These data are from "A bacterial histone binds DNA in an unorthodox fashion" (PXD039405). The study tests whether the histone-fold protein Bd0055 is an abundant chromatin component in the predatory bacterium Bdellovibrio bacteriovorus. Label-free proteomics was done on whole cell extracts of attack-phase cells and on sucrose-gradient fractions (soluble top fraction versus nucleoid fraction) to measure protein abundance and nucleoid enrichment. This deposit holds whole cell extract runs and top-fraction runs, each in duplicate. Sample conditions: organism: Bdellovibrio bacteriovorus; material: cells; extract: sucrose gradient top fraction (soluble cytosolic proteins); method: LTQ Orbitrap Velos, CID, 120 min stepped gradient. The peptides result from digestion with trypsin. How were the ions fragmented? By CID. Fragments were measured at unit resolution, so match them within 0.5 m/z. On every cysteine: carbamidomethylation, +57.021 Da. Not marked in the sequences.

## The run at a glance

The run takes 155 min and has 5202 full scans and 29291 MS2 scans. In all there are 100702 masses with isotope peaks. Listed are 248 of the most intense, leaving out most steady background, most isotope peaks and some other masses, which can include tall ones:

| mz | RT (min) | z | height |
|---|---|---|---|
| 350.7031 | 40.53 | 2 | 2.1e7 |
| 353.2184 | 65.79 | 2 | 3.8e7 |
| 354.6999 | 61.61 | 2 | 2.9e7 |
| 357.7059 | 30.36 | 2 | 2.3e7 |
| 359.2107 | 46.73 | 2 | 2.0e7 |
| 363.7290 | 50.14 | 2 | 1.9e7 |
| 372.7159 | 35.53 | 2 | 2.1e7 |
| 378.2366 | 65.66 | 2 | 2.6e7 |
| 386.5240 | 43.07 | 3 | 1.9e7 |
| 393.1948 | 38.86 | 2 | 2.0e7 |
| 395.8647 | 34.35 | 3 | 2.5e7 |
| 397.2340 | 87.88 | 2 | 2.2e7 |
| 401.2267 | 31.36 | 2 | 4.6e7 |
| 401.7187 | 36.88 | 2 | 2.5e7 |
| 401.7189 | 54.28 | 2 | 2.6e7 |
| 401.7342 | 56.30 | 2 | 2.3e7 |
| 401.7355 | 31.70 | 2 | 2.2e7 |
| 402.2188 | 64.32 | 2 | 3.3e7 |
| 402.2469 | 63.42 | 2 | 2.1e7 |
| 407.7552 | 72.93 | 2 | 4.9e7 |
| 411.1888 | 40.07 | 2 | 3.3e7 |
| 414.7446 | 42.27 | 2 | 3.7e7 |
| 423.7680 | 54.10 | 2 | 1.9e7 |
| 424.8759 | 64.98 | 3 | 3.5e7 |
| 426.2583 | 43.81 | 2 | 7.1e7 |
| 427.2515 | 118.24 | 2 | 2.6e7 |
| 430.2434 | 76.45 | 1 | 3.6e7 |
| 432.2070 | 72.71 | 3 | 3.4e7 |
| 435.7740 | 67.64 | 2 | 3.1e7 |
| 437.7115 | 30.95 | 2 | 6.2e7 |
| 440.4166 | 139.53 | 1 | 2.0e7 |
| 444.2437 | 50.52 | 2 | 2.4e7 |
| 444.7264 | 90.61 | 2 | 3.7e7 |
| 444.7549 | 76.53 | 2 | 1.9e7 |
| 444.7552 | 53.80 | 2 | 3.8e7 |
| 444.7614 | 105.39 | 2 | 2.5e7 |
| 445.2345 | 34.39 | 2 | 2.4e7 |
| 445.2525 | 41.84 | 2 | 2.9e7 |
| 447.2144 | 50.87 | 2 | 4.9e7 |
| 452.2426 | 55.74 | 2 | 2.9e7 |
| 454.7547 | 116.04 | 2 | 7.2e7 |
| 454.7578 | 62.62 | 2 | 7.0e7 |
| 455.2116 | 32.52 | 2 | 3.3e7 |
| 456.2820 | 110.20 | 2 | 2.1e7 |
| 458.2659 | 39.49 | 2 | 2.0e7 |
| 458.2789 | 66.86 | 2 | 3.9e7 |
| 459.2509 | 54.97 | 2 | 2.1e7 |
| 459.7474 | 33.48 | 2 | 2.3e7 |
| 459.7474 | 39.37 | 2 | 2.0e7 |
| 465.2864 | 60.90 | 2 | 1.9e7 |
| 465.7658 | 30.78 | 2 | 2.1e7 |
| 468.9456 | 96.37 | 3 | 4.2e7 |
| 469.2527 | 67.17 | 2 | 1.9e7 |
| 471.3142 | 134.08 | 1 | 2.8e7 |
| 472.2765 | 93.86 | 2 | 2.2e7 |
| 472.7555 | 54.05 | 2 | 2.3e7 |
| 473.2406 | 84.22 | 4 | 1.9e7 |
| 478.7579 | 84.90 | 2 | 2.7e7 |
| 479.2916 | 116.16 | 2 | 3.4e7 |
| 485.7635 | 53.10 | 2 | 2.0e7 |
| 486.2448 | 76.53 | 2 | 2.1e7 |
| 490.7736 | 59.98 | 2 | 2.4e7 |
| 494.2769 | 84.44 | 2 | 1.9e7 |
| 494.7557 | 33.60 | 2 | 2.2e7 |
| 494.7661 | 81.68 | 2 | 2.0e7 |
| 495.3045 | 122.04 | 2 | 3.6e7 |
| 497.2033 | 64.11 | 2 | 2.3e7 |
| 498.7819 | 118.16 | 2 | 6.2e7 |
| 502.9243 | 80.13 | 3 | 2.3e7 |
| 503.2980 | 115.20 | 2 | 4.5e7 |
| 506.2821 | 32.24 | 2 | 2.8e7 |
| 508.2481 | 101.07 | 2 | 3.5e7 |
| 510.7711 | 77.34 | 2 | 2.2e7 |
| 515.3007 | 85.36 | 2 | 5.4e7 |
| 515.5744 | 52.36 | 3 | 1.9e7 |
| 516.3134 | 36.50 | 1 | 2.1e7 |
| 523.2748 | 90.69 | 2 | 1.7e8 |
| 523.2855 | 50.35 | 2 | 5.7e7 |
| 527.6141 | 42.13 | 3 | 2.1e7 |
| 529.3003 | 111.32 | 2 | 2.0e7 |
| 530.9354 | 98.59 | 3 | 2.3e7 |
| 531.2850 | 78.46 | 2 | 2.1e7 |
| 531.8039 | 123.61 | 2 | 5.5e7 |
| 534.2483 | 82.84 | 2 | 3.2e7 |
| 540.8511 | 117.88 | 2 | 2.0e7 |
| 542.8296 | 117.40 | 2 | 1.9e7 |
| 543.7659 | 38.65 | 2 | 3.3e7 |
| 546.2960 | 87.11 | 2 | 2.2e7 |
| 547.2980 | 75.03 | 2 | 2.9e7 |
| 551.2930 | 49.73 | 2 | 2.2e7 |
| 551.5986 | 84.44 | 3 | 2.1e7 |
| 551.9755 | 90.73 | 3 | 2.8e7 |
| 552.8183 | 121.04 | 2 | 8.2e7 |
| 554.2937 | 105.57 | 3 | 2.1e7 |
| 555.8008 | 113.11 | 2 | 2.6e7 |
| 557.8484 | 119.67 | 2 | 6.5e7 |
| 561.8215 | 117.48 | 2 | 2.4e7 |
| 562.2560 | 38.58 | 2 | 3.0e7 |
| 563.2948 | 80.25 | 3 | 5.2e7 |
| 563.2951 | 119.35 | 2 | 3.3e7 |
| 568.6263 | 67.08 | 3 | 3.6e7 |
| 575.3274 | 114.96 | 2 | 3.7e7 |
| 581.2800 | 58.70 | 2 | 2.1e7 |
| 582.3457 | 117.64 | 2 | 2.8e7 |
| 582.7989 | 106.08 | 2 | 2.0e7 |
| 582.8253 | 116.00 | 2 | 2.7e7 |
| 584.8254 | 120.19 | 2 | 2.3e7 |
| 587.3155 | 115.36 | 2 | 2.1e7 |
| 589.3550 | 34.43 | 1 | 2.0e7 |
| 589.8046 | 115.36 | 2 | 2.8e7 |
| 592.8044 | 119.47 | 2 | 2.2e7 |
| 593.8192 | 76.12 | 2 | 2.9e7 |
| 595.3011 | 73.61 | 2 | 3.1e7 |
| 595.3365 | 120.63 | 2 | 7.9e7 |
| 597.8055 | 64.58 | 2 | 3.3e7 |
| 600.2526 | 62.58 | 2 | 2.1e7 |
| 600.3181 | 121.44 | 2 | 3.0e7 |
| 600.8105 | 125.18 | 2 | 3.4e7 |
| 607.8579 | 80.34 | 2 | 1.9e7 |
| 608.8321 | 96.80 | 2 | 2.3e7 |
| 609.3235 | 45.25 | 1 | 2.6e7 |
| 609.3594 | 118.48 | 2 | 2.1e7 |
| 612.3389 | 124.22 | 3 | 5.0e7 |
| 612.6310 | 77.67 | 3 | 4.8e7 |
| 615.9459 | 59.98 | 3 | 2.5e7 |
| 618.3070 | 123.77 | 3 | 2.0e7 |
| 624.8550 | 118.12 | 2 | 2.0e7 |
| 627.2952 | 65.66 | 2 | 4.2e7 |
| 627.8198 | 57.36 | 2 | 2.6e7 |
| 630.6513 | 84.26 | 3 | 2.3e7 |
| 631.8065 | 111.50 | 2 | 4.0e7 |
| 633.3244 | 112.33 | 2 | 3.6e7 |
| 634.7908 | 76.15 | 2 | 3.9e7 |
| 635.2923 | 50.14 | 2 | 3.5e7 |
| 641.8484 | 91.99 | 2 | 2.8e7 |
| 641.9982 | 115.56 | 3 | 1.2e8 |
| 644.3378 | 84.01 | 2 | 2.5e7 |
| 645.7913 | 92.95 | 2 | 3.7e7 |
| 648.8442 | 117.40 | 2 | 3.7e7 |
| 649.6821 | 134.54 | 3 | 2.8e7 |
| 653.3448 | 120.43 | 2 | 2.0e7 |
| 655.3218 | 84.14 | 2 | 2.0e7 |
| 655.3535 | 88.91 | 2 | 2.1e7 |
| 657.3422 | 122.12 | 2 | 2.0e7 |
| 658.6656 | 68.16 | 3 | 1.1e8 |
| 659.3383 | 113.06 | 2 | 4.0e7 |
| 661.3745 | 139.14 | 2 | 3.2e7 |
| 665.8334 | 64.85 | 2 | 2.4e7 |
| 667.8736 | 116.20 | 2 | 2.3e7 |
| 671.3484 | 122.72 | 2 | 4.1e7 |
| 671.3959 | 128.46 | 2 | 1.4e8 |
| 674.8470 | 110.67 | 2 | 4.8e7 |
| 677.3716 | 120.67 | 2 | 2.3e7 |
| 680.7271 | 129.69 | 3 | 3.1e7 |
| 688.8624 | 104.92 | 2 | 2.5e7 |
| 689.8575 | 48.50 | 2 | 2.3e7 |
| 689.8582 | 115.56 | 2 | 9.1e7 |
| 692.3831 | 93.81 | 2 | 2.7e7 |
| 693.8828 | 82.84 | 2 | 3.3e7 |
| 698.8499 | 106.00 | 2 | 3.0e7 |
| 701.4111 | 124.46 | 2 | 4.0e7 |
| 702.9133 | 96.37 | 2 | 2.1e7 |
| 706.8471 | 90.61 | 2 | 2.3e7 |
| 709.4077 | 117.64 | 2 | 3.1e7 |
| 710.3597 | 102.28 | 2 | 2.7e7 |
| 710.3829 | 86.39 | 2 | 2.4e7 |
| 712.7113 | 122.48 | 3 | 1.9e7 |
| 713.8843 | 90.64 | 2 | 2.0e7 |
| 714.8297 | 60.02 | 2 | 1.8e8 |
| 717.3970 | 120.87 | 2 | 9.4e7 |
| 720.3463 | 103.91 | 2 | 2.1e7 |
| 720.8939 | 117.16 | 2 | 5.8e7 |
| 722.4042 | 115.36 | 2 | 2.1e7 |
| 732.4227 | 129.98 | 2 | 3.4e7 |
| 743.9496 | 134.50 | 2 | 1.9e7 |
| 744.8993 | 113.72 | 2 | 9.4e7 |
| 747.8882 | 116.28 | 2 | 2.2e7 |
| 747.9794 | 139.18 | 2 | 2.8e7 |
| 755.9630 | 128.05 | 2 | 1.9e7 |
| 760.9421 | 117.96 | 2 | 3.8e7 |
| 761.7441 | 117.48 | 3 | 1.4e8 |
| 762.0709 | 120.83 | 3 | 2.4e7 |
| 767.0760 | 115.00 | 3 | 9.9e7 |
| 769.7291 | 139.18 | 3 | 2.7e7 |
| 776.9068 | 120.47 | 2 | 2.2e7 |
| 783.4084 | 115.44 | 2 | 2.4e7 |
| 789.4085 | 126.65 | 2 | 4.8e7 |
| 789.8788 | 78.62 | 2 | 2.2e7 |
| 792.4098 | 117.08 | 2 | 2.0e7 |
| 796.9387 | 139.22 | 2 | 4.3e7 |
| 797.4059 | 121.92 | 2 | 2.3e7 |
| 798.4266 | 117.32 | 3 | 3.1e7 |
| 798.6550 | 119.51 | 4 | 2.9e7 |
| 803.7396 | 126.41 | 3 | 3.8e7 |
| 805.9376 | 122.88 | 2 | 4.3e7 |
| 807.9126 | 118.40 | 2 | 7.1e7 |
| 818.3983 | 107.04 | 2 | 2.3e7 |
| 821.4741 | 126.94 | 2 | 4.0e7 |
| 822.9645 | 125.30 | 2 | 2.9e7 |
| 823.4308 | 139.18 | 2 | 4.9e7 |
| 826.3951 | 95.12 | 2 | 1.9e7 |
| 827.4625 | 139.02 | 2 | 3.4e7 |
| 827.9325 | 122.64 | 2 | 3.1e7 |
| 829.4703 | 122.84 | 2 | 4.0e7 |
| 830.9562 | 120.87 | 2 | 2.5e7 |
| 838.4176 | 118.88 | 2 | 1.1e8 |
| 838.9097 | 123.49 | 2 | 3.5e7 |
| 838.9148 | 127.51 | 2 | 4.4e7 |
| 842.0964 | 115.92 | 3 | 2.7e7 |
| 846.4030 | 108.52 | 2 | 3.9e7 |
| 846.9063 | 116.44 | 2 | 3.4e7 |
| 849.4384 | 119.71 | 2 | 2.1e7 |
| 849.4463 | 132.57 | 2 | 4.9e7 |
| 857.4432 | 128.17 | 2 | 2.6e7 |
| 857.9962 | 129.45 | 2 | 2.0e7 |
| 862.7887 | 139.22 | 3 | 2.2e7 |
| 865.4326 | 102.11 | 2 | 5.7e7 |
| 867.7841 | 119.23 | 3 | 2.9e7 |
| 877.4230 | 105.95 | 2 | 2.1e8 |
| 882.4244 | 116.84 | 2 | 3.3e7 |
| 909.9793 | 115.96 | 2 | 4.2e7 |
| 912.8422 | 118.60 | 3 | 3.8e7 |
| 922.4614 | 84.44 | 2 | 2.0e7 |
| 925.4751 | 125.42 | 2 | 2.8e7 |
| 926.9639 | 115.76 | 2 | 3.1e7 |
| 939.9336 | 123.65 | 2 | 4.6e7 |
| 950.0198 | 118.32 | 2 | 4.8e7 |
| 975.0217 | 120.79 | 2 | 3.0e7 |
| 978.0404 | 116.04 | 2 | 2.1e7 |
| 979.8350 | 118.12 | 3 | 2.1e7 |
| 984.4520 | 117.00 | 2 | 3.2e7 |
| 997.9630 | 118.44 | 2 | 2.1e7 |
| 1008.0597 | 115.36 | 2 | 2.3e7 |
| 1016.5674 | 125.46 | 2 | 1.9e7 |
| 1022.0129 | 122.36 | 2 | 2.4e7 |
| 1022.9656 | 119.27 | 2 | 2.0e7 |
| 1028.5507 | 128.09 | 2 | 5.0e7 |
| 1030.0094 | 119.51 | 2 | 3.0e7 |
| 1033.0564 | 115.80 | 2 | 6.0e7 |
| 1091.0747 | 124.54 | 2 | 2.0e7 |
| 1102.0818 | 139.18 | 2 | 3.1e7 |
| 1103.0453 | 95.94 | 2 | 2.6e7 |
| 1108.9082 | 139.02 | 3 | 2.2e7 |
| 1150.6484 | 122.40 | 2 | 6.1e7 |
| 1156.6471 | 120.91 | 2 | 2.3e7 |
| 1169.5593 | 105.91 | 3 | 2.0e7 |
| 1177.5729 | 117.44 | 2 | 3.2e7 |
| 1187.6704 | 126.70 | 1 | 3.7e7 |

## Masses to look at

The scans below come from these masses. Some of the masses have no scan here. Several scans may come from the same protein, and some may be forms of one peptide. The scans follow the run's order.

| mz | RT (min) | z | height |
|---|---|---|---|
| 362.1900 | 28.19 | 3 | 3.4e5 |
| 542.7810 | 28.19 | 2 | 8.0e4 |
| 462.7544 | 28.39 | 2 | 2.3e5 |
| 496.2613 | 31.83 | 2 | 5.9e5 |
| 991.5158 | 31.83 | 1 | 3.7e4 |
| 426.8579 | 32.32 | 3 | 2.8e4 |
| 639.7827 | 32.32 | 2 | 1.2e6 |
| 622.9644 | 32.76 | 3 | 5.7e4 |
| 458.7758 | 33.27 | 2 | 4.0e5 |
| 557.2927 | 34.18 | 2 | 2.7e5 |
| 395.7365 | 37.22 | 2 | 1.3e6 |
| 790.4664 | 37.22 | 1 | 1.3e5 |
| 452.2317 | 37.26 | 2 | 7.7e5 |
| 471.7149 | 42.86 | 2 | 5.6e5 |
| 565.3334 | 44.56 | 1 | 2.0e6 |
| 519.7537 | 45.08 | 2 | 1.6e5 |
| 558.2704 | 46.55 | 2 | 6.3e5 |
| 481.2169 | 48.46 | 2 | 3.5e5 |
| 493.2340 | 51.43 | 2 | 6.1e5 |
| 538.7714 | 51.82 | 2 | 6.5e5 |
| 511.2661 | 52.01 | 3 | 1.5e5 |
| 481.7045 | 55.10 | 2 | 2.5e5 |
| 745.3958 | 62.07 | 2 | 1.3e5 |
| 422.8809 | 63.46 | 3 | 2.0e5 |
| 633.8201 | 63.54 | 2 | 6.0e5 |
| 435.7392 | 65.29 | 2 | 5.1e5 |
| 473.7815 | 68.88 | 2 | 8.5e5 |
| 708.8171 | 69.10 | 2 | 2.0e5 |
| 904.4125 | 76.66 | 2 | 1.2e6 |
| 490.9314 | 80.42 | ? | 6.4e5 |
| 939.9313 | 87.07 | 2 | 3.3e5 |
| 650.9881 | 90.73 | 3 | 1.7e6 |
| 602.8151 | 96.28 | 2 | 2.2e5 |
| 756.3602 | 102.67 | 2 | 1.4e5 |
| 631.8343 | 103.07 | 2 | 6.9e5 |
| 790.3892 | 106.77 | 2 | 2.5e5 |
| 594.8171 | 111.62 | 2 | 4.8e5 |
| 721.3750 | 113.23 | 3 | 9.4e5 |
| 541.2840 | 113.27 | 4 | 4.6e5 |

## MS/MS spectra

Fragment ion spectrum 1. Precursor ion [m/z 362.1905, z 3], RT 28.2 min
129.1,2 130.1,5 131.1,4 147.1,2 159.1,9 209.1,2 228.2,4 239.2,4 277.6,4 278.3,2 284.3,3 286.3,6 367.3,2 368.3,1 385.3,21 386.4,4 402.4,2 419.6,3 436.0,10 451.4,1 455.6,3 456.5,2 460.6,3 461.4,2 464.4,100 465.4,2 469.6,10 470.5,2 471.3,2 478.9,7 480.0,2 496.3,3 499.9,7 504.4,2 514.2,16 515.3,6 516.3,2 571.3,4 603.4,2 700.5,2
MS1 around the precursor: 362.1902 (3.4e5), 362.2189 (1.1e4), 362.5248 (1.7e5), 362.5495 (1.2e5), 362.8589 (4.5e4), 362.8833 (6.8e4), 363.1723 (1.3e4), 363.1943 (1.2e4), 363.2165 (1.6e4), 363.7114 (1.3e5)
Annotated peaks:
130.1: y1-NH3+
147.1: y1+
159.1: imm. W
228.2: a2+
239.2: b2-NH3+
284.3: y2+
286.3: y4++
385.3: y3+ or b3+
464.4: y7++
469.6: b7++
496.3: b4-H2O+
514.2: b4+
515.3: b4+ M+1
571.3: y4+
Best candidate: RVEEWTHK - confident

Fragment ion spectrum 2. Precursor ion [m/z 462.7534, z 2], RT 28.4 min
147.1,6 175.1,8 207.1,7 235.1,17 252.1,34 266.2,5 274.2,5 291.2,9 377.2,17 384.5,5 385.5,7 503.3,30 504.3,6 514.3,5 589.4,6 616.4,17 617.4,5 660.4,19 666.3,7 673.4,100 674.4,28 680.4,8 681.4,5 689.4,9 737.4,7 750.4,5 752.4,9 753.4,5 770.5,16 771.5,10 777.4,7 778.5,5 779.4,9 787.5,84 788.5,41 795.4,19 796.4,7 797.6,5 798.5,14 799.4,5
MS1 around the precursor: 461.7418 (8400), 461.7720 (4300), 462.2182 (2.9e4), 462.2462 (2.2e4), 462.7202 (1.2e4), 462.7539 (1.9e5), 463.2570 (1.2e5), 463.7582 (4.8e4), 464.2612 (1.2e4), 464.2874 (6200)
Annotated peaks:
175.1: y1+
235.1: b2-NH3+
252.1: b2+
274.2: y2+
291.2: b3-H2O+
503.3: y4+
504.3: y4+ M+1
616.4: y5+
617.4: y5+ M+1
673.4: y6+
674.4: y6+ M+1
750.4: b7+
770.5: y7-NH3+
771.5: y7-NH3+ M+1
787.5: y7+
788.5: y7+ M+1
Best candidate: HNGLTQVR - confident

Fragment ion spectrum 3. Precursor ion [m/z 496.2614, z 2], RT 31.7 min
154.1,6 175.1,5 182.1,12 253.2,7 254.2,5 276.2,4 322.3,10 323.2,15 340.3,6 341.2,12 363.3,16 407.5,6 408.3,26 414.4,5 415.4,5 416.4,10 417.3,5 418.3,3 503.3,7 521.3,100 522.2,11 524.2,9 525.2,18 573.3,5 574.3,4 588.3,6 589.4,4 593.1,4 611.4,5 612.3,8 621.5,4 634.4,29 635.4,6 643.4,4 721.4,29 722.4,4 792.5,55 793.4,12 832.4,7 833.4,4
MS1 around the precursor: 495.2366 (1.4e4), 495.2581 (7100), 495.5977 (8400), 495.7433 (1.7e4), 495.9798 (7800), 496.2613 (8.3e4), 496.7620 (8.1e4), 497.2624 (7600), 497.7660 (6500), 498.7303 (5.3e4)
Annotated peaks:
175.1: y1+
182.1: b2-H2O+
253.2: b3-H2O+
276.2: y2+
340.3: b4-H2O+
341.2: b4-NH3+
363.3: y3+
503.3: y5-H2O+
521.3: y5+
522.2: y5+ M+1
524.2: b6-H2O+
525.2: b6-NH3+
611.4: b7-H2O+
612.3: b7-NH3+
634.4: y6+
635.4: y6+ M+1
721.4: y7+
722.4: y7+ M+1
792.5: y8+
793.4: y8+ M+1
Best candidate: QAASLASSTR - confident

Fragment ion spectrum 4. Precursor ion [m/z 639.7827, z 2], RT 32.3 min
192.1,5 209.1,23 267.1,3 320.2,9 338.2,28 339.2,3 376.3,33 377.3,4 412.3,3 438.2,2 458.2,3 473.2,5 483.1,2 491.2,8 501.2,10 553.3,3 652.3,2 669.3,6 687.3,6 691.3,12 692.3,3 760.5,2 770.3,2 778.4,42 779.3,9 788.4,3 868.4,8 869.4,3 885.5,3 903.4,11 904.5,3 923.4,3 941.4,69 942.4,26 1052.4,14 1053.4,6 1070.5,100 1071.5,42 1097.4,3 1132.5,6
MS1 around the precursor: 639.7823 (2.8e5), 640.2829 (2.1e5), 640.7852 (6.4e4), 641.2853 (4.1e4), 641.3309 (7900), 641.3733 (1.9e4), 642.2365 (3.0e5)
Annotated peaks:
192.1: b2-NH3+
209.1: b2+
320.2: b3-H2O+
338.2: b3+
376.3: y4+
377.3: y4+ M+1
483.1: b4-H2O+
491.2: y5+
501.2: b4+
669.3: b6-H2O+
687.3: b6+
691.3: y7+
692.3: y7+ M+1
770.3: b7-H2O+
778.4: y8+
779.3: y8+ M+1
788.4: b7+
885.5: b8-H2O+
903.4: b8+
904.5: b8+ M+1
923.4: y9-H2O+
941.4: y9+
1052.4: y10-H2O+
1070.5: y10+
1071.5: y10+ M+1
1132.5: b11+
Best candidate: AHEYSVTDGGDK - confident

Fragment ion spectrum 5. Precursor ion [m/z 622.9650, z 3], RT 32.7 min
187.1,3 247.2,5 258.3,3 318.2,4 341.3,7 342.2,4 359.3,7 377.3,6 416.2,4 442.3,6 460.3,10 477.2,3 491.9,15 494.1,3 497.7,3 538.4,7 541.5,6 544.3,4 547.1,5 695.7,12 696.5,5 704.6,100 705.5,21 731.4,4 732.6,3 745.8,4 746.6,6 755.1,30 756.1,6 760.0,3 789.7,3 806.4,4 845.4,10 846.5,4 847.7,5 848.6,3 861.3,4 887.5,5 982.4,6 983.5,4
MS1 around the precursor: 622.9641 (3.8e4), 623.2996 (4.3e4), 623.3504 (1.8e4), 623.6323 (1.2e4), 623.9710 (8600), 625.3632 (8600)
Annotated peaks: none made
Best candidate: no confident match

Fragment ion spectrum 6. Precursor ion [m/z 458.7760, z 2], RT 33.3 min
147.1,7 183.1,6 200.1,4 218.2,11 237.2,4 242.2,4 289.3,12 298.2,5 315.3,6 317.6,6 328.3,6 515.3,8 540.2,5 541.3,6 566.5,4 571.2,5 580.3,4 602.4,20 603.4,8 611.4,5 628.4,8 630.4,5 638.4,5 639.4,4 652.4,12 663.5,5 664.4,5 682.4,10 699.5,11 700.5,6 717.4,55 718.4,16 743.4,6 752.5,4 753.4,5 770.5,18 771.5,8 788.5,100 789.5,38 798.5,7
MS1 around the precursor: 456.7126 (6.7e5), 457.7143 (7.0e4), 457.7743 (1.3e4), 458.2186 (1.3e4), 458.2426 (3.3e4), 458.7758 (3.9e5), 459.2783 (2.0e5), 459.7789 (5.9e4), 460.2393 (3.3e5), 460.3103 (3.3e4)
Annotated peaks:
147.1: y1+
183.1: b2-NH3+
218.2: y2+
289.3: y3+
298.2: b3-NH3+
315.3: b3+
602.4: y6+
603.4: y6+ M+1
611.4: b6-NH3+
628.4: b6+
682.4: b7-NH3+
699.5: b7+
717.4: y7+
718.4: y7+ M+1
752.5: b8-H2O+
753.4: b8-NH3+
770.5: b8+
788.5: y8+
789.5: y8+ M+1
Best candidate: KADSLIAAK - confident

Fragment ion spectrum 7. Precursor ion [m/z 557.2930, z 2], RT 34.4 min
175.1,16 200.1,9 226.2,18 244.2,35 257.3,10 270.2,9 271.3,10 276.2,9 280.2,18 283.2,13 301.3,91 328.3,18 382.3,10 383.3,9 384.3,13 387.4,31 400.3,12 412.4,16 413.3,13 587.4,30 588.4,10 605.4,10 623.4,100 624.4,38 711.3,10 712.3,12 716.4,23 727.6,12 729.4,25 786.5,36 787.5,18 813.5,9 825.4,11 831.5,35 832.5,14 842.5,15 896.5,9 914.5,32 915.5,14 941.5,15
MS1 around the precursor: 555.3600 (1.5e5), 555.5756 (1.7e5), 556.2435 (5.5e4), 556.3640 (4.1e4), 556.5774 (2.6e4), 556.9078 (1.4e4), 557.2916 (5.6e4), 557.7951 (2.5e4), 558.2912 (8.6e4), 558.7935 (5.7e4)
Annotated peaks:
175.1: y1+
200.1: b2+
276.2: y2+
328.3: b3+
413.3: y3+
605.4: y5-H2O+
623.4: y5+
624.4: y5+ M+1
786.5: y6+
787.5: y6+ M+1
896.5: y7-H2O+
914.5: y7+
915.5: y7+ M+1
Best candidate: AQQYPLHTR - confident

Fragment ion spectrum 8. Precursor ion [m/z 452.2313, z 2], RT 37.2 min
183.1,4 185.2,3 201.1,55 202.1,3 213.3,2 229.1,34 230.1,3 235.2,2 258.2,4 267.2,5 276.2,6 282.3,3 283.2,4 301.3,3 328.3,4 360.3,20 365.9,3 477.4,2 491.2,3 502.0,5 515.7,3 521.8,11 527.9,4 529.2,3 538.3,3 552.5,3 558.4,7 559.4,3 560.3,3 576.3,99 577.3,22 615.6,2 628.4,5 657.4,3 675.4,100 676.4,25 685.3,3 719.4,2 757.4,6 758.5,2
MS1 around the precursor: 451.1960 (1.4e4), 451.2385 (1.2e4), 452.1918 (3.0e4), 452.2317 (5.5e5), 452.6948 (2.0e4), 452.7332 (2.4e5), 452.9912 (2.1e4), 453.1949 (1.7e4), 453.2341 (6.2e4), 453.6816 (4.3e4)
Annotated peaks:
201.1: a2+
229.1: b2+
258.2: y2-H2O+
276.2: y2+
328.3: b3+
558.4: y4-H2O+
576.3: y4+
577.3: y4+ M+1
628.4: b5+
657.4: y5-H2O+
675.4: y5+
676.4: y5+ M+1
757.4: b6+
758.5: b6+ M+1
Best candidate: DLVYHEK - confident

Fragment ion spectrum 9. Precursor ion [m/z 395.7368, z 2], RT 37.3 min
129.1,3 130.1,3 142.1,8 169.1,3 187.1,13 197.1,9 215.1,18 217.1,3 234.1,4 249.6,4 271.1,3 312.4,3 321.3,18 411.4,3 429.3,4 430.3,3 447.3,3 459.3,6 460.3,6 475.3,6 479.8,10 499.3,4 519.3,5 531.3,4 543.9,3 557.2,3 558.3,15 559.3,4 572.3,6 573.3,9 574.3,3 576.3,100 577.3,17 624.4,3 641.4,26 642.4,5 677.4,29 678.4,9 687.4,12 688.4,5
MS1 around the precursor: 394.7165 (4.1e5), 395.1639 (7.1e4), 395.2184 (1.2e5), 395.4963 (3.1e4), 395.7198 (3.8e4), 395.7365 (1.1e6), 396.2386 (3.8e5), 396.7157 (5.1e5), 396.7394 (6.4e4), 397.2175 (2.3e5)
Annotated peaks:
129.1: y1-H2O+
130.1: y1-NH3+
187.1: a2+
197.1: b2-H2O+
215.1: b2+
217.1: y2-NH3+
234.1: y2+
475.3: y4+
557.2: b5+
558.3: y5-H2O+
576.3: y5+
577.3: y5+ M+1
677.4: y6+
678.4: y6+ M+1
Best candidate: ITTQLSK - confident

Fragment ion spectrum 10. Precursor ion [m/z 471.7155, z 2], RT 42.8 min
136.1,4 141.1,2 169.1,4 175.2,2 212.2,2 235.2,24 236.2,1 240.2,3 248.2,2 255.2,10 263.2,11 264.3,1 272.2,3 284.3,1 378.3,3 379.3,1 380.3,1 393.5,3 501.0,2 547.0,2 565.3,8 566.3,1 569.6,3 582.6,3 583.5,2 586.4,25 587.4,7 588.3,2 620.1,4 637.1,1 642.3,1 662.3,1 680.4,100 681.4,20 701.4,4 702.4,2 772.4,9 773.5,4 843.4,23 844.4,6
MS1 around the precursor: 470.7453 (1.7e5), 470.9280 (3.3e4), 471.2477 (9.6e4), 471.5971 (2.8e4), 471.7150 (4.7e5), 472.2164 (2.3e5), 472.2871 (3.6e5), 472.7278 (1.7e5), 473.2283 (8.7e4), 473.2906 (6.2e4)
Annotated peaks:
136.1: imm. Y
235.2: a2+
248.2: y2+
263.2: b2+
378.3: b3+
565.3: y5+
566.3: y5+ M+1
680.4: y6+
681.4: y6+ M+1
843.4: y7+
844.4: y7+ M+1
Best candidate: VYDDAMTK - confident

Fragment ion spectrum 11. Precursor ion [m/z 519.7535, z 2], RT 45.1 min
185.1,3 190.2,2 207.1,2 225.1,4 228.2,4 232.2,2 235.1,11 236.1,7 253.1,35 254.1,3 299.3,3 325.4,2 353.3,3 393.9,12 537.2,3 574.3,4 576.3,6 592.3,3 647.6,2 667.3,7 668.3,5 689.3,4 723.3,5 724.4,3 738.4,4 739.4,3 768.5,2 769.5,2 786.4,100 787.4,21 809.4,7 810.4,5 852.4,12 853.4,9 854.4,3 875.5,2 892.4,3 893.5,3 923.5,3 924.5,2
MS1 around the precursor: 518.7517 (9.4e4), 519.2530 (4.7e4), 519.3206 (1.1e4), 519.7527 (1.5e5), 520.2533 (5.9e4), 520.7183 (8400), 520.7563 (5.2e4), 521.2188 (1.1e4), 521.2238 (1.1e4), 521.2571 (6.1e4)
Annotated peaks:
225.1: a2+
235.1: b2-H2O+
253.1: b2+
393.9: y6++
574.3: b5-H2O+
576.3: y4+
592.3: b5+
689.3: y5+
768.5: y6-H2O+
769.5: y6-NH3+
786.4: y6+
787.4: y6+ M+1
892.4: b7+
923.5: y7+
924.5: y7+ M+1
Best candidate: DHPIEWNK - confident

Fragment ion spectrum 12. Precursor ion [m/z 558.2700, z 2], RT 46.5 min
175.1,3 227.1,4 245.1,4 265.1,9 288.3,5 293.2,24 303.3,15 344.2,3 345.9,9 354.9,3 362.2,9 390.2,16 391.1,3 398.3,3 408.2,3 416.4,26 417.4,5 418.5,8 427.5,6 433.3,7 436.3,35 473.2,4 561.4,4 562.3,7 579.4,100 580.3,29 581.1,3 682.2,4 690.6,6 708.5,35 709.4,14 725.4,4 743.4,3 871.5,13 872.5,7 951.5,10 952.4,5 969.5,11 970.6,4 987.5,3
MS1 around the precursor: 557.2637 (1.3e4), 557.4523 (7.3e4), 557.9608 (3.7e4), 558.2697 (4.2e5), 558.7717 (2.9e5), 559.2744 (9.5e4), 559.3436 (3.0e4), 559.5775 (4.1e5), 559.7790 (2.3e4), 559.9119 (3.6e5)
Annotated peaks:
227.1: b2-H2O+
245.1: b2+
303.3: y2+
345.9: y5-H2O++
354.9: y5++
390.2: b3-H2O+
391.1: b3-H2O+ M+1
398.3: y3-H2O+
408.2: b3+
416.4: y3+
417.4: y3+ M+1
436.3: y6++
561.4: y4-H2O+
562.3: y4-NH3+
579.4: y4+
580.3: y4+ M+1
682.2: b5-H2O+
690.6: y5-H2O+
708.5: y5+
709.4: y5+ M+1
871.5: y6+
872.5: y6+ M+1
951.5: b7-H2O+
969.5: b7+
970.6: b7+ M+1
Best candidate: EDYEYIRK - confident

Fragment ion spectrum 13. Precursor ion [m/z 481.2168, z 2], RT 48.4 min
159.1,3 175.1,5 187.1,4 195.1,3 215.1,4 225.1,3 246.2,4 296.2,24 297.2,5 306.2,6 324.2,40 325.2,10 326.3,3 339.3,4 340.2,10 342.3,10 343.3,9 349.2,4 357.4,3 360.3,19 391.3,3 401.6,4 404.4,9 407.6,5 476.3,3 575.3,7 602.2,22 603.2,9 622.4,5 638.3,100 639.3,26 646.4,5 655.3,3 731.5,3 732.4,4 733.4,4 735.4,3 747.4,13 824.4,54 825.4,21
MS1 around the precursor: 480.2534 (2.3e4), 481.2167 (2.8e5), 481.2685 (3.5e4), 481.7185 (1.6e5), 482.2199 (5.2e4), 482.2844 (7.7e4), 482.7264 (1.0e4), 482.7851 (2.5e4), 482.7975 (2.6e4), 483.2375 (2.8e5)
Annotated peaks:
159.1: imm. W
175.1: y1+
215.1: y2-NH3+
296.2: a2+
306.2: b2-H2O+
324.2: b2+
342.3: y3-H2O+
360.3: y3+
602.2: b4+
603.2: b4+ M+1
638.3: y5+
639.3: y5+ M+1
824.4: y6+
825.4: y6+ M+1
Best candidate: HWYDQGR - confident

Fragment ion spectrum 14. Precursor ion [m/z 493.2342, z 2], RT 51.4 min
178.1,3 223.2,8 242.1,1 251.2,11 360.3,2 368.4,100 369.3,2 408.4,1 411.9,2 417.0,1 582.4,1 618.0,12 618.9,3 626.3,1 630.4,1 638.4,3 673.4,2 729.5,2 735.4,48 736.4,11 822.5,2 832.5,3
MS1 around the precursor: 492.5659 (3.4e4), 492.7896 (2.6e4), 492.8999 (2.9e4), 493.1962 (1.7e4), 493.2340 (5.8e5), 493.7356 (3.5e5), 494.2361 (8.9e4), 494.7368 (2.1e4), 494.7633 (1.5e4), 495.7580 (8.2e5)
Annotated peaks:
223.2: a2+
251.2: b2+
360.3: y3+
368.4: y6++
411.9: y7++
626.3: b5+
638.4: y5+
735.4: y6+
736.4: y6+ M+1
Best candidate: YSPYDNVK - confident

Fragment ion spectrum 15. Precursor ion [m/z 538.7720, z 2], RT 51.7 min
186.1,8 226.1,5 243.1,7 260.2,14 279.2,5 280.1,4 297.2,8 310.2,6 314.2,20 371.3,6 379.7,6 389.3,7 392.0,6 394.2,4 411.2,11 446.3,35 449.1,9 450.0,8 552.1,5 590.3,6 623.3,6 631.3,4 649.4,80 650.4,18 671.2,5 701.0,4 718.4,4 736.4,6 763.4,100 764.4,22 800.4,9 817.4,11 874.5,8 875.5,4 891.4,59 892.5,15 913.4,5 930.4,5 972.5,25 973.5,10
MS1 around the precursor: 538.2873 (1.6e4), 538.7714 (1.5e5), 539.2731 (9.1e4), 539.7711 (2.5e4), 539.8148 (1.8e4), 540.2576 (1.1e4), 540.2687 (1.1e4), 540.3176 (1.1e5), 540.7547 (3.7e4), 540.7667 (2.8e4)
Annotated peaks:
186.1: b2+
243.1: y2-NH3+
260.2: y2+
297.2: b3-NH3+
314.2: b3+
371.3: y3-H2O+
389.3: y3+
411.2: b4-NH3+
446.3: y7++
649.4: y5+
650.4: y5+ M+1
763.4: y6+
764.4: y6+ M+1
800.4: b7-NH3+
817.4: b7+
874.5: y7-NH3+
875.5: y7-NH3+ M+1
891.4: y7+
892.5: y7+ M+1
913.4: b8-NH3+
930.4: b8+
Best candidate: NAQNPYELK - confident

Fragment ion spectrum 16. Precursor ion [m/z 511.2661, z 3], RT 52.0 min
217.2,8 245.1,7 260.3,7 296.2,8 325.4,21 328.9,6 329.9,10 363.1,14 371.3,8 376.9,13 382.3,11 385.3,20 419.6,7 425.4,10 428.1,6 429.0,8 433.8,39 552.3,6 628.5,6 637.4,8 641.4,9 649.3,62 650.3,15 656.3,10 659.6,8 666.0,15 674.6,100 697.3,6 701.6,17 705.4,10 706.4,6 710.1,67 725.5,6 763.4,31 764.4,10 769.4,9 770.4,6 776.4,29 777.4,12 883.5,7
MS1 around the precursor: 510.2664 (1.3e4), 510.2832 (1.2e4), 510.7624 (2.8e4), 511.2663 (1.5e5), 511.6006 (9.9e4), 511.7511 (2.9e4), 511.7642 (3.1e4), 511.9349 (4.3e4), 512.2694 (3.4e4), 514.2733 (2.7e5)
Relative to scan 15, the neutral mass is about 455.25 Da heavier. Recurring here: scan 15's y2+, y5+ and y6+. Shifted by that mass: scan 15's b2+ to 641.4 (b6+ here), b3+ to 769.4 (b7+ here).
Annotated peaks:
260.3: y2+
325.4: y5++
371.3: y3-H2O+
382.3: y6++
385.3: b7++
641.4: b6+
649.3: y5+
650.3: y5+ M+1
674.6: y11++
710.1: y12++
763.4: y6+
764.4: y6+ M+1
769.4: b7+
883.5: b8+
Best candidate: IADRNAQNPYELK - confident

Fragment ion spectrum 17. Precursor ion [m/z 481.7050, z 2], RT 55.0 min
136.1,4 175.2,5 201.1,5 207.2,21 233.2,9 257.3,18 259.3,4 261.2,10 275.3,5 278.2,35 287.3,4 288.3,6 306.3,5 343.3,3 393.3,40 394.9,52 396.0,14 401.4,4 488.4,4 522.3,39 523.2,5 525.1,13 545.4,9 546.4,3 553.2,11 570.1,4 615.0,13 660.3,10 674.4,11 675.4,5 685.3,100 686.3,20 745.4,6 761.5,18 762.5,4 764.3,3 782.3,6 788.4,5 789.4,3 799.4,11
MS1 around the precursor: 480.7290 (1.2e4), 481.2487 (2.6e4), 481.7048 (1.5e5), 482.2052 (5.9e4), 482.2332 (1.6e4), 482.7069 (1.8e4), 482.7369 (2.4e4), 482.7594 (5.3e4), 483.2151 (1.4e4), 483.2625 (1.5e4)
Annotated peaks:
175.2: y1+
261.2: b2-NH3+
278.2: b2+
288.3: y2-H2O+
306.3: y2+
343.3: y5++
393.3: y3+
522.3: y4+
523.2: y4+ M+1
553.2: b4-NH3+
685.3: y5+
686.3: y5+ M+1
782.3: y6-NH3+
788.4: b6+
789.4: b6+ M+1
799.4: y6+
Best candidate: YNYESMR - confident

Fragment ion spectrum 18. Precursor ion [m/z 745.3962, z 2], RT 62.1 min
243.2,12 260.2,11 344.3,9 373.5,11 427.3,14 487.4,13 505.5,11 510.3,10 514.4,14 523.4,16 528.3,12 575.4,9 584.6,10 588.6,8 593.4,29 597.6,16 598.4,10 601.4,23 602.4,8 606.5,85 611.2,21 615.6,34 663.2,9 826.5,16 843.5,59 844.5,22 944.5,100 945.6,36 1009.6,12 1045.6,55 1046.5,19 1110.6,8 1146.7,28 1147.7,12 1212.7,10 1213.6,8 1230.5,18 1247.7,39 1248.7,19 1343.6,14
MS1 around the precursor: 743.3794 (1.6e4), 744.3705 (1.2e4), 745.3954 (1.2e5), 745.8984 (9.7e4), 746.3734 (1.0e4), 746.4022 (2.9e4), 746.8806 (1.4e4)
Annotated peaks:
243.2: b2+
260.2: y2+
344.3: b3+
373.5: y3+
427.3: b4-H2O+
487.4: y4+
514.4: y9-H2O++
523.4: y9++
528.3: b5-H2O+
601.4: y5+
602.4: y5+ M+1
826.5: y7-NH3+
843.5: y7+
844.5: y7+ M+1
944.5: y8+
945.6: y8+ M+1
1045.6: y9+
1046.5: y9+ M+1
1146.7: y10+
1147.7: y10+ M+1
1212.7: b11-H2O+
1230.5: b11+
1247.7: y11+
1248.7: y11+ M+1
1343.6: b12+
Best candidate: IETTTTQNNNILK - confident

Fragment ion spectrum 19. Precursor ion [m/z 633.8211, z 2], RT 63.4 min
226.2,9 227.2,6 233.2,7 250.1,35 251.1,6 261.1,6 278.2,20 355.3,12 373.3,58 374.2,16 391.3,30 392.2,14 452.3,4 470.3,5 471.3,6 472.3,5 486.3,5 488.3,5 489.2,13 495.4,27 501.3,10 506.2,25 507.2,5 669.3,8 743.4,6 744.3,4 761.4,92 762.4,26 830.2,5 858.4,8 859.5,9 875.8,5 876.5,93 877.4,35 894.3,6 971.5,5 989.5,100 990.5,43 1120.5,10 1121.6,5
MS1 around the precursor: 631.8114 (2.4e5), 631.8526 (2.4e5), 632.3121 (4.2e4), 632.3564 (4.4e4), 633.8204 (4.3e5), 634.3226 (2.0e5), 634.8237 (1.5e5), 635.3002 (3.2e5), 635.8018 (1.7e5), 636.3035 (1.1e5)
Annotated peaks:
250.1: a2+
261.1: b2-NH3+
278.2: b2+
355.3: y3-H2O+
373.3: y3+
391.3: b3+
486.3: y8-H2O++
488.3: b4-H2O+
489.2: b4-NH3+
495.4: y8++
501.3: y4+
506.2: b4+
507.2: b4+ M+1
669.3: b5+
743.4: y6-H2O+
744.3: y6-H2O+ M+1
761.4: y6+
762.4: y6+ M+1
858.4: y7-H2O+
859.5: y7-NH3+
876.5: y7+
877.4: y7+ M+1
971.5: y8-H2O+
989.5: y8+
990.5: y8+ M+1
1120.5: b9+
1121.6: b9+ M+1
Best candidate: NYLDYPKPEK - confident

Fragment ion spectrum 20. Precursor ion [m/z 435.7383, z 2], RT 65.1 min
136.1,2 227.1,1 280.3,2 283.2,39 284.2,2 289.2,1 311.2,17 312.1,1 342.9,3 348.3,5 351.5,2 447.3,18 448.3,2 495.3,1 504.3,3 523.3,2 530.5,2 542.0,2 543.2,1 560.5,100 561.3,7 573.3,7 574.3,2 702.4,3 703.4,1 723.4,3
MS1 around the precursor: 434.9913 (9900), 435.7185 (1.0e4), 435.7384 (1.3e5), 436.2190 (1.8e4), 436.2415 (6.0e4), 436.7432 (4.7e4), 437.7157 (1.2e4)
Annotated peaks:
136.1: imm. Y
283.2: a2+
311.2: b2+
348.3: y3+
447.3: y4+
448.3: y4+ M+1
560.5: y5+
561.3: y5+ M+1
723.4: y6+
Best candidate: FYIVSNK - confident

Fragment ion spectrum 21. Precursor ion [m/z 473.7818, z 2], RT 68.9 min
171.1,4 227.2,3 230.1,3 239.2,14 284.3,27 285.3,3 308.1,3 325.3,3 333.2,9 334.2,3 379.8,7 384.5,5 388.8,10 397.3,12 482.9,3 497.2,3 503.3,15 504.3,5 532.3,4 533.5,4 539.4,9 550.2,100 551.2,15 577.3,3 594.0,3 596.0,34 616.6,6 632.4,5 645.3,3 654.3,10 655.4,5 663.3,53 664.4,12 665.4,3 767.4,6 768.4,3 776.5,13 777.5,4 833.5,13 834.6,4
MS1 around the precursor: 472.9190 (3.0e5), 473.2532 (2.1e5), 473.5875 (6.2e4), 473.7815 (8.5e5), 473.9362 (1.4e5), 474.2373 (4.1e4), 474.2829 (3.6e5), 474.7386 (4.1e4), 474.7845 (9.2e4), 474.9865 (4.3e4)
Annotated peaks:
171.1: b2+
230.1: y2-H2O+
284.3: b3+
388.8: y7++
397.3: b4+
532.3: y5-H2O+
550.2: y5+
551.2: y5+ M+1
663.3: y6+
664.4: y6+ M+1
776.5: y7+
777.5: y7+ M+1
833.5: y8+
834.6: y8+ M+1
Best candidate: LGLLSTNTK - confident

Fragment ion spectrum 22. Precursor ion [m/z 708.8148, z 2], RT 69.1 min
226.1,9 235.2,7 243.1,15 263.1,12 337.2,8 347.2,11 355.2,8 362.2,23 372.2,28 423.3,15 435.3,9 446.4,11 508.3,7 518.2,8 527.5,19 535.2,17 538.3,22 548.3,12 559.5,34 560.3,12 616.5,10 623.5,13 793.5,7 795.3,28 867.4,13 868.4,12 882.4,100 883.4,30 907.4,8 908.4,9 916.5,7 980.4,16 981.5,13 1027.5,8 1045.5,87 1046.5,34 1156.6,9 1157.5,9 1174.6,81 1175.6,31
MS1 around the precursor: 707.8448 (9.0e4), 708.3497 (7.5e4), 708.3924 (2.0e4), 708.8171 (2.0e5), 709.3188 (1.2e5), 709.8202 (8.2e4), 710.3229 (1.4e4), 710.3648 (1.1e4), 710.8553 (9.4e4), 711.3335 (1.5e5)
Annotated peaks:
226.1: b2-NH3+
243.1: b2+
355.2: b3-NH3+
372.2: b3+
423.3: y3+
518.2: b4-NH3+
535.2: b4+
538.3: y4+
795.3: y6+
882.4: y7+
883.4: y7+ M+1
1027.5: y8-H2O+
1045.5: y8+
1046.5: y8+ M+1
1156.6: y9-H2O+
1174.6: y9+
1175.6: y9+ M+1
Best candidate: NQEYSQEDYLK - confident

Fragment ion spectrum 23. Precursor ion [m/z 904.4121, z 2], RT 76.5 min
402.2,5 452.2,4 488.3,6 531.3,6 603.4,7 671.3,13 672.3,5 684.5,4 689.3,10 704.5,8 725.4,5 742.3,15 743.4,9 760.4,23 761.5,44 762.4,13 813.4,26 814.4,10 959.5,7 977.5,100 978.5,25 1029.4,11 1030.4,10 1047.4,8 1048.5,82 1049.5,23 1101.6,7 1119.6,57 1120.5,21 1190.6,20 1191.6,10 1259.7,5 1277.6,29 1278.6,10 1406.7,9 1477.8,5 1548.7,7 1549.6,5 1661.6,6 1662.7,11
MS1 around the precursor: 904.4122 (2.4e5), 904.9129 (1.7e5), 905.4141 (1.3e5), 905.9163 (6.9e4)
Annotated peaks:
402.2: b4+
488.3: y4+
531.3: b5+
603.4: y5+
671.3: b7-H2O+
689.3: b7+
704.5: y6+
742.3: b8-H2O+
760.4: b8+
761.5: y7+
762.4: y7+ M+1
813.4: b9-H2O+
959.5: y9-H2O+
977.5: y9+
978.5: y9+ M+1
1029.4: b11-H2O+
1047.4: b11+
1048.5: y10+
1049.5: y10+ M+1
1101.6: y11-H2O+
1119.6: y11+
1120.5: y11+ M+1
1190.6: y12+
1191.6: y12+ M+1
1259.7: y13-H2O+
1277.6: y13+
1278.6: y13+ M+1
1406.7: y14+
1477.8: y15+
1548.7: b16+
1549.6: b16+ M+1
1661.6: b17+
Best candidate: SDQAESAAASEGTDEVLK - confident

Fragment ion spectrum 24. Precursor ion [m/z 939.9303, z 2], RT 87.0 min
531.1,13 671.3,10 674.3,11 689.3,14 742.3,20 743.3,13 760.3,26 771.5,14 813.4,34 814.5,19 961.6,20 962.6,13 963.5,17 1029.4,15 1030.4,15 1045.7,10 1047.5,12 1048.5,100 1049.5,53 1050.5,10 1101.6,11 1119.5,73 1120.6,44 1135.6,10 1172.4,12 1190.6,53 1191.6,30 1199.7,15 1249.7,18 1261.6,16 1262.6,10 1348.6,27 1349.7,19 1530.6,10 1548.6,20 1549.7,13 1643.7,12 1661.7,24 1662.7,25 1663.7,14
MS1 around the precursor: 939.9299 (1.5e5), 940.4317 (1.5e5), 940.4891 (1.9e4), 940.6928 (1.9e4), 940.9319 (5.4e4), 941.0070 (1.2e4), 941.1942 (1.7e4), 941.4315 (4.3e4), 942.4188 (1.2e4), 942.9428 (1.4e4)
Compared with scan 23, the neutral mass is about 71.04 Da heavier. Recurring here: scan 23's b5+, b7+, b8+, b11+, b16+ and b17+. Shifted by that mass: that scan's y5+ to 674.3 (y6+ here), y9+ to 1048.5 (y10+ here), y10+ to 1119.5 (y11+ here), y11+ to 1190.6 (y12+ here), y12+ to 1261.6 (y13+ here).
Annotated peaks:
531.1: b5+
671.3: b7-H2O+
674.3: y6+
689.3: b7+
742.3: b8-H2O+
760.3: b8+
813.4: b9-H2O+
961.6: y9+
962.6: y9+ M+1
1029.4: b11-H2O+
1047.5: b11+
1048.5: y10+
1049.5: y10+ M+1
1101.6: y11-H2O+
1119.5: y11+
1120.6: y11+ M+1
1190.6: y12+
1191.6: y12+ M+1
1261.6: y13+
1262.6: y13+ M+1
1348.6: y14+
1349.7: y14+ M+1
1530.6: b16-H2O+
1548.6: b16+
1549.7: b16+ M+1
1643.7: b17-H2O+
1661.7: b17+
1662.7: b17+ M+1
Best candidate: SDQAESAAASEGTDEVLKA - confident

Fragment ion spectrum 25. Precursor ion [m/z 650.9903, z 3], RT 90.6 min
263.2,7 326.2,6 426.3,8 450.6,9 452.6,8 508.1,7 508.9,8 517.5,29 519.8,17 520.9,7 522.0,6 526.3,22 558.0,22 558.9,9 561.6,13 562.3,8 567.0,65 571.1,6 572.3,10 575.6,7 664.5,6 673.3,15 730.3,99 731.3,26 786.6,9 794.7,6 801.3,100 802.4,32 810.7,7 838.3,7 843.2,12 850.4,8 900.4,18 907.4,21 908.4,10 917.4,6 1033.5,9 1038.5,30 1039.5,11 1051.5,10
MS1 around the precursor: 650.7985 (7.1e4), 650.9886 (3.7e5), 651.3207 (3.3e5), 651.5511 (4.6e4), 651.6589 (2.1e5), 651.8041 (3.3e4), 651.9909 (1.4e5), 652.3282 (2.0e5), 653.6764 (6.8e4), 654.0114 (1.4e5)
Annotated peaks:
450.6: y8++
517.5: b10-H2O++
526.3: y4+ or b10++
567.0: b11-H2O++
575.6: b11++
664.5: b6+
673.3: y5+
730.3: y6+
731.3: y6+ M+1
801.3: y7+
802.4: y7+ M+1
838.3: b16++
900.4: y8+
917.4: y17-H2O++
1033.5: b10-H2O+
1051.5: b10+
Best candidate: VTHVNLNDGTVAGFYSEK - probable

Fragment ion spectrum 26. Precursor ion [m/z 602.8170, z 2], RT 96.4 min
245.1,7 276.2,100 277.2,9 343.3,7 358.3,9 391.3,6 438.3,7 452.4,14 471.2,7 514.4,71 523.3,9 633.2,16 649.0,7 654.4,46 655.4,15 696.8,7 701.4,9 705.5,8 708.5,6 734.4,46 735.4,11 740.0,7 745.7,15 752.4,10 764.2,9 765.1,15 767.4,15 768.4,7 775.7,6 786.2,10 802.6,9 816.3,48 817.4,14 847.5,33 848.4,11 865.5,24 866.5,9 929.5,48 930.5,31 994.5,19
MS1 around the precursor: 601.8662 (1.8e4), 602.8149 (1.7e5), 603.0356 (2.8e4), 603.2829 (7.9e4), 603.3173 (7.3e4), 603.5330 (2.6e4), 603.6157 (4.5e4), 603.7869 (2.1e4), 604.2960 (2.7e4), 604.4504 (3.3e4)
Annotated peaks:
276.2: y2+
358.3: b3+
391.3: y3+
471.2: b4+
633.2: y5+
701.4: b6+
734.4: y6+
735.4: y6+ M+1
847.5: y7+
848.4: y7+ M+1
929.5: b8+
930.5: b8+ M+1
994.5: y8+
Best candidate: IPM(ox)LTELDTR - confident

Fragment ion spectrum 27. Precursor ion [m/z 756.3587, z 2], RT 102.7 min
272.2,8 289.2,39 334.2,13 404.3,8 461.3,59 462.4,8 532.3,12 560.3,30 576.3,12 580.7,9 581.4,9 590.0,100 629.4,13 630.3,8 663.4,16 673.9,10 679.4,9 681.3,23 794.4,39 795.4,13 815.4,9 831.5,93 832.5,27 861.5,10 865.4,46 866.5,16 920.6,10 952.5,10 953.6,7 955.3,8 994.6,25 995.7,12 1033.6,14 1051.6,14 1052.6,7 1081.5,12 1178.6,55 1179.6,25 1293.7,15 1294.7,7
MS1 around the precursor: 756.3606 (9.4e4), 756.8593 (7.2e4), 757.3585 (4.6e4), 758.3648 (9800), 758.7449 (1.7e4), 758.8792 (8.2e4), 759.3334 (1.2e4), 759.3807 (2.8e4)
Annotated peaks:
272.2: y2-NH3+
289.2: y2+
334.2: b3+
404.3: y3+
461.3: y4+
462.4: y4+ M+1
532.3: y10-H2O++
560.3: y5+
590.0: y11++
629.4: y6-H2O+
663.4: b6-H2O+
673.9: y13-H2O++
681.3: b6+
794.4: b7+
795.4: b7+ M+1
831.5: y8+
832.5: y8+ M+1
865.4: b8+
866.5: b8+ M+1
952.5: b9+
953.6: b9+ M+1
994.6: y9+
995.7: y9+ M+1
1033.6: b10-H2O+
1051.6: b10+
1052.6: b10+ M+1
1081.5: y10+
1178.6: y11+
1179.6: y11+ M+1
1293.7: y12+
1294.7: y12+ M+1
Best candidate: FADPSYLASVGDNR - confident

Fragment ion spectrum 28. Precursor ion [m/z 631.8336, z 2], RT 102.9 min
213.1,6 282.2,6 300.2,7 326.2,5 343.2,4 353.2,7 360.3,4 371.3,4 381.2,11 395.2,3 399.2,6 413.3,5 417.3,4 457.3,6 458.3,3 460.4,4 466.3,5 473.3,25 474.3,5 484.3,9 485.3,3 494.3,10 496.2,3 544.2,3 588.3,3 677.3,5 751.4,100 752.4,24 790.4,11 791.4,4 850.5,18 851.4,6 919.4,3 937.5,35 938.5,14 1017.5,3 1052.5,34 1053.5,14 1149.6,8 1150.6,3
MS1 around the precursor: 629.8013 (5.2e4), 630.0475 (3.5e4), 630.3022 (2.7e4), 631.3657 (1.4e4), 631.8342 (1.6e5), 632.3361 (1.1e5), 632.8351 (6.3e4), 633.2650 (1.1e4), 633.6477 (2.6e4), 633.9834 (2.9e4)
Annotated peaks:
326.2: b3+
343.2: y3-NH3+
360.3: y3+
395.2: b4-H2O+
413.3: b4+
473.3: y4+
474.3: y4+ M+1
484.3: a5+
494.3: b5-H2O+
588.3: y5+
751.4: y6+
752.4: y6+ M+1
790.4: b7+
791.4: b7+ M+1
850.5: y7+
851.4: y7+ M+1
919.4: y8-H2O+
937.5: y8+
938.5: y8+ M+1
1017.5: b9+
1052.5: y9+
1053.5: y9+ M+1
1149.6: y10+
1150.6: y10+ M+1
Best candidate: LPDSVYDLNVK - confident

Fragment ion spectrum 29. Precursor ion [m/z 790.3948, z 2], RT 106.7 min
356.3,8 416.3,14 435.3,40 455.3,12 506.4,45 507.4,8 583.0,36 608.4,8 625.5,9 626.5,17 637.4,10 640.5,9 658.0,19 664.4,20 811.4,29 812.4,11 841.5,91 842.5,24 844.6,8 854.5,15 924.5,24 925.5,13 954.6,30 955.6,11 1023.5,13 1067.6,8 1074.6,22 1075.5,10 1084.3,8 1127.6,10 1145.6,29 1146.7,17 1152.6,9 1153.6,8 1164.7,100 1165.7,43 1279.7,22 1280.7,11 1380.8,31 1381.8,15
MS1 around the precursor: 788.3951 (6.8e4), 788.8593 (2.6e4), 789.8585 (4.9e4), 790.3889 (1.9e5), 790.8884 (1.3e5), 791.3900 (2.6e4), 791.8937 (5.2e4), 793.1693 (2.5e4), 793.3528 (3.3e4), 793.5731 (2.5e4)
Annotated peaks:
416.3: b4+
435.3: y3+
506.4: y4+
507.4: y4+ M+1
583.0: y10++
608.4: b6-H2O+
626.5: b6+
640.5: y11++
841.5: y7+
842.5: y7+ M+1
854.5: b8+
954.6: y8+
955.6: y8+ M+1
1067.6: y9+
1074.6: b10+
1075.5: b10+ M+1
1127.6: b11-H2O+
1145.6: b11+
1164.7: y10+
1165.7: y10+ M+1
1279.7: y11+
1280.7: y11+ M+1
1380.8: y12+
1381.8: y12+ M+1
Best candidate: AQTDPLIDGYAPYR - confident

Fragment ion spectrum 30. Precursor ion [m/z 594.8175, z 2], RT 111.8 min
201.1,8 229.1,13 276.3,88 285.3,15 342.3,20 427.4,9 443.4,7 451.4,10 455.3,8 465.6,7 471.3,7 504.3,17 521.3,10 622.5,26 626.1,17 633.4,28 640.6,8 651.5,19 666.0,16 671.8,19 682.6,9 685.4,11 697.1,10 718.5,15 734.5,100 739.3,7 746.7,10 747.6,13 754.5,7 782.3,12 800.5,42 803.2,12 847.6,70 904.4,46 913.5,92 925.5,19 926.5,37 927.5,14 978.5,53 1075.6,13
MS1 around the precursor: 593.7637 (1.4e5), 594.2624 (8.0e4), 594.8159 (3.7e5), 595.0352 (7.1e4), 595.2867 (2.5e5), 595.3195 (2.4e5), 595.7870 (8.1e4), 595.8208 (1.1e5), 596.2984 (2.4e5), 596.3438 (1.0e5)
Relative to scan 26, this peptide measures about 16.00 Da lighter. Recurring here: scan 26's y2+, y5+, y6+ and y7+. Moved by the same mass: scan 26's b3+ to 342.3, b4+ to 455.3, b6+ to 685.4, b8+ to 913.5, y8+ to 978.5.
Annotated peaks:
276.3: y2+
342.3: b3+
427.4: a4+
455.3: b4+
504.3: y4+
633.4: y5+
685.4: b6+
734.5: y6+
847.6: y7+
913.5: b8+
978.5: y8+
1075.6: y9+
Best candidate: IPMLTELDTR - confident

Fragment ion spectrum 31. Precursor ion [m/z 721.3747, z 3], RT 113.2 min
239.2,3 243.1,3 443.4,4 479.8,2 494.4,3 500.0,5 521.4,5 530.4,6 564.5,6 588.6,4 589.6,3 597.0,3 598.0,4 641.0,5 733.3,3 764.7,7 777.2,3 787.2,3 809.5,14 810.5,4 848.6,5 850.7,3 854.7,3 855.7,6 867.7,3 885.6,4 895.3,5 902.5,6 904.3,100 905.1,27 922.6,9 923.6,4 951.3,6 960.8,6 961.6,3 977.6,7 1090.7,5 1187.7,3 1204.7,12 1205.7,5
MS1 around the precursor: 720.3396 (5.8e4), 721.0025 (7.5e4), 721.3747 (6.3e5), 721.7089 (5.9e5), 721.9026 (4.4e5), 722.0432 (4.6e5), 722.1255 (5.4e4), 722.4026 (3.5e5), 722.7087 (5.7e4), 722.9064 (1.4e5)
Annotated peaks:
243.1: b2+
494.4: y4+
787.2: y13++
809.5: y7+
810.5: y7+ M+1
855.7: y14++
885.6: b15++
904.3: y15++
922.6: y8+
923.6: y8+ M+1
960.8: y16++
Best candidate: ELIPHRDDTYLESVTVFK - probable

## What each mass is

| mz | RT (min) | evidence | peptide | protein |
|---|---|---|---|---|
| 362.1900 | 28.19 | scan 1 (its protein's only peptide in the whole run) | RVEEWTHK | VTT domain-containing protein (A0A150WIH7) (rests on one peptide) |
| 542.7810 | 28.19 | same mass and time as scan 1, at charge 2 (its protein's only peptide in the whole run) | RVEEWTHK | VTT domain-containing protein (A0A150WIH7) (rests on one peptide) |
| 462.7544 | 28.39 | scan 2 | HNGLTQVR | ptrB |
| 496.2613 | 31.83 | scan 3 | QAASLASSTR | mcp |
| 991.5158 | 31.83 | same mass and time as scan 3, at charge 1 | QAASLASSTR | mcp |
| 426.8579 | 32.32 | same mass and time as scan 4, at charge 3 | AHEYSVTDGGDK | ptrB |
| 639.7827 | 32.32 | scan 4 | AHEYSVTDGGDK | ptrB |
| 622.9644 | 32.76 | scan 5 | no label | - |
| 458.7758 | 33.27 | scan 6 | KADSLIAAK | carA |
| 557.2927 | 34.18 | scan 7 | AQQYPLHTR | ptrB |
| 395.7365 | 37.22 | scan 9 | ITTQLSK | ptrB |
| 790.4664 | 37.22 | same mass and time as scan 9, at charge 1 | ITTQLSK | ptrB |
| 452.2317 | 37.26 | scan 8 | DLVYHEK | ptrB |
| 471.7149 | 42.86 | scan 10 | VYDDAMTK | mcp |
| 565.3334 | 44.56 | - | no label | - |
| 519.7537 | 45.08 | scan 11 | DHPIEWNK | Putative ABC-type amino acid transport periplasmic protein (Q6MJA4) |
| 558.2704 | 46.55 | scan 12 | EDYEYIRK | ptrB |
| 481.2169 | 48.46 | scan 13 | HWYDQGR | ptrB |
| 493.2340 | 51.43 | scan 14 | YSPYDNVK | ptrB |
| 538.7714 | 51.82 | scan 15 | NAQNPYELK | ptrB |
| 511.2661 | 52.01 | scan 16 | IADRNAQNPYELK | ptrB |
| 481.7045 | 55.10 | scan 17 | YNYESMR | ptrB |
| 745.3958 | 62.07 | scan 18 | IETTTTQNNNILK | Putative ABC-type amino acid transport periplasmic protein (Q6MJA4) |
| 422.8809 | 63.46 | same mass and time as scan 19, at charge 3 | NYLDYPKPEK | ptrB |
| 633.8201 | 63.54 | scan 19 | NYLDYPKPEK | ptrB |
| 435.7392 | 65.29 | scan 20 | FYIVSNK | ptrB |
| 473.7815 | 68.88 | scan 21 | LGLLSTNTK | Uncharacterized protein (Q6MQ13) |
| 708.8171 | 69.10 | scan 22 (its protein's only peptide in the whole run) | NQEYSQEDYLK | bcsA (rests on one peptide) |
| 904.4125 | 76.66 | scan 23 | SDQAESAAASEGTDEVLK | mcp |
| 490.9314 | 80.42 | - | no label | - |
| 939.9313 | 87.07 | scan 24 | SDQAESAAASEGTDEVLKA | mcp |
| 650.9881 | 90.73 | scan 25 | VTHVNLNDGTVAGFYSEK | carA |
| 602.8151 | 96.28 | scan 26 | IPM(ox)LTELDTR | carA |
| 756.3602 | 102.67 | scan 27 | FADPSYLASVGDNR | ptrB |
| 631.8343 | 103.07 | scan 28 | LPDSVYDLNVK | ptrB |
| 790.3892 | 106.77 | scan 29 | AQTDPLIDGYAPYR | Putative ABC-type amino acid transport periplasmic protein (Q6MJA4) |
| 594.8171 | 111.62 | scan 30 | IPMLTELDTR | carA |
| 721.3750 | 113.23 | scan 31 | ELIPHRDDTYLESVTVFK | ptrB |
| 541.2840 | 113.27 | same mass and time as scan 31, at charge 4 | ELIPHRDDTYLESVTVFK | ptrB |

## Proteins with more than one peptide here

- Scans 2, 4, 7, 8, 9, 12, 13, 14, 15, 16, 17, 19, 20, 27, 28 and 31: 16 peptides of PtrB protein (ptrB, Q6MII2). These scans cover residues 19-35, 111-119, 229-235, 285-303, 325-342, 351-385, 394-411, 508-514 and 604-619 of its 697 residues.
- Scans 3, 10, 23 and 24: 4 peptides of Mcp protein (mcp, Q6MPC5). These scans cover residues 161-168, 283-292 and 481-499 of its 511 residues.
- Scans 6, 25, 26 and 30: 3 peptides of Carbamoyl phosphate synthase small chain (carA, Q6MPJ7). These scans cover residues 100-109, 137-145 and 306-323 of its 354 residues.
- Scans 11, 18 and 29: 3 peptides of Putative ABC-type amino acid transport periplasmic protein (Bd2877, Q6MJA4). These scans cover residues 78-91, 117-124 and 156-168 of its 254 residues.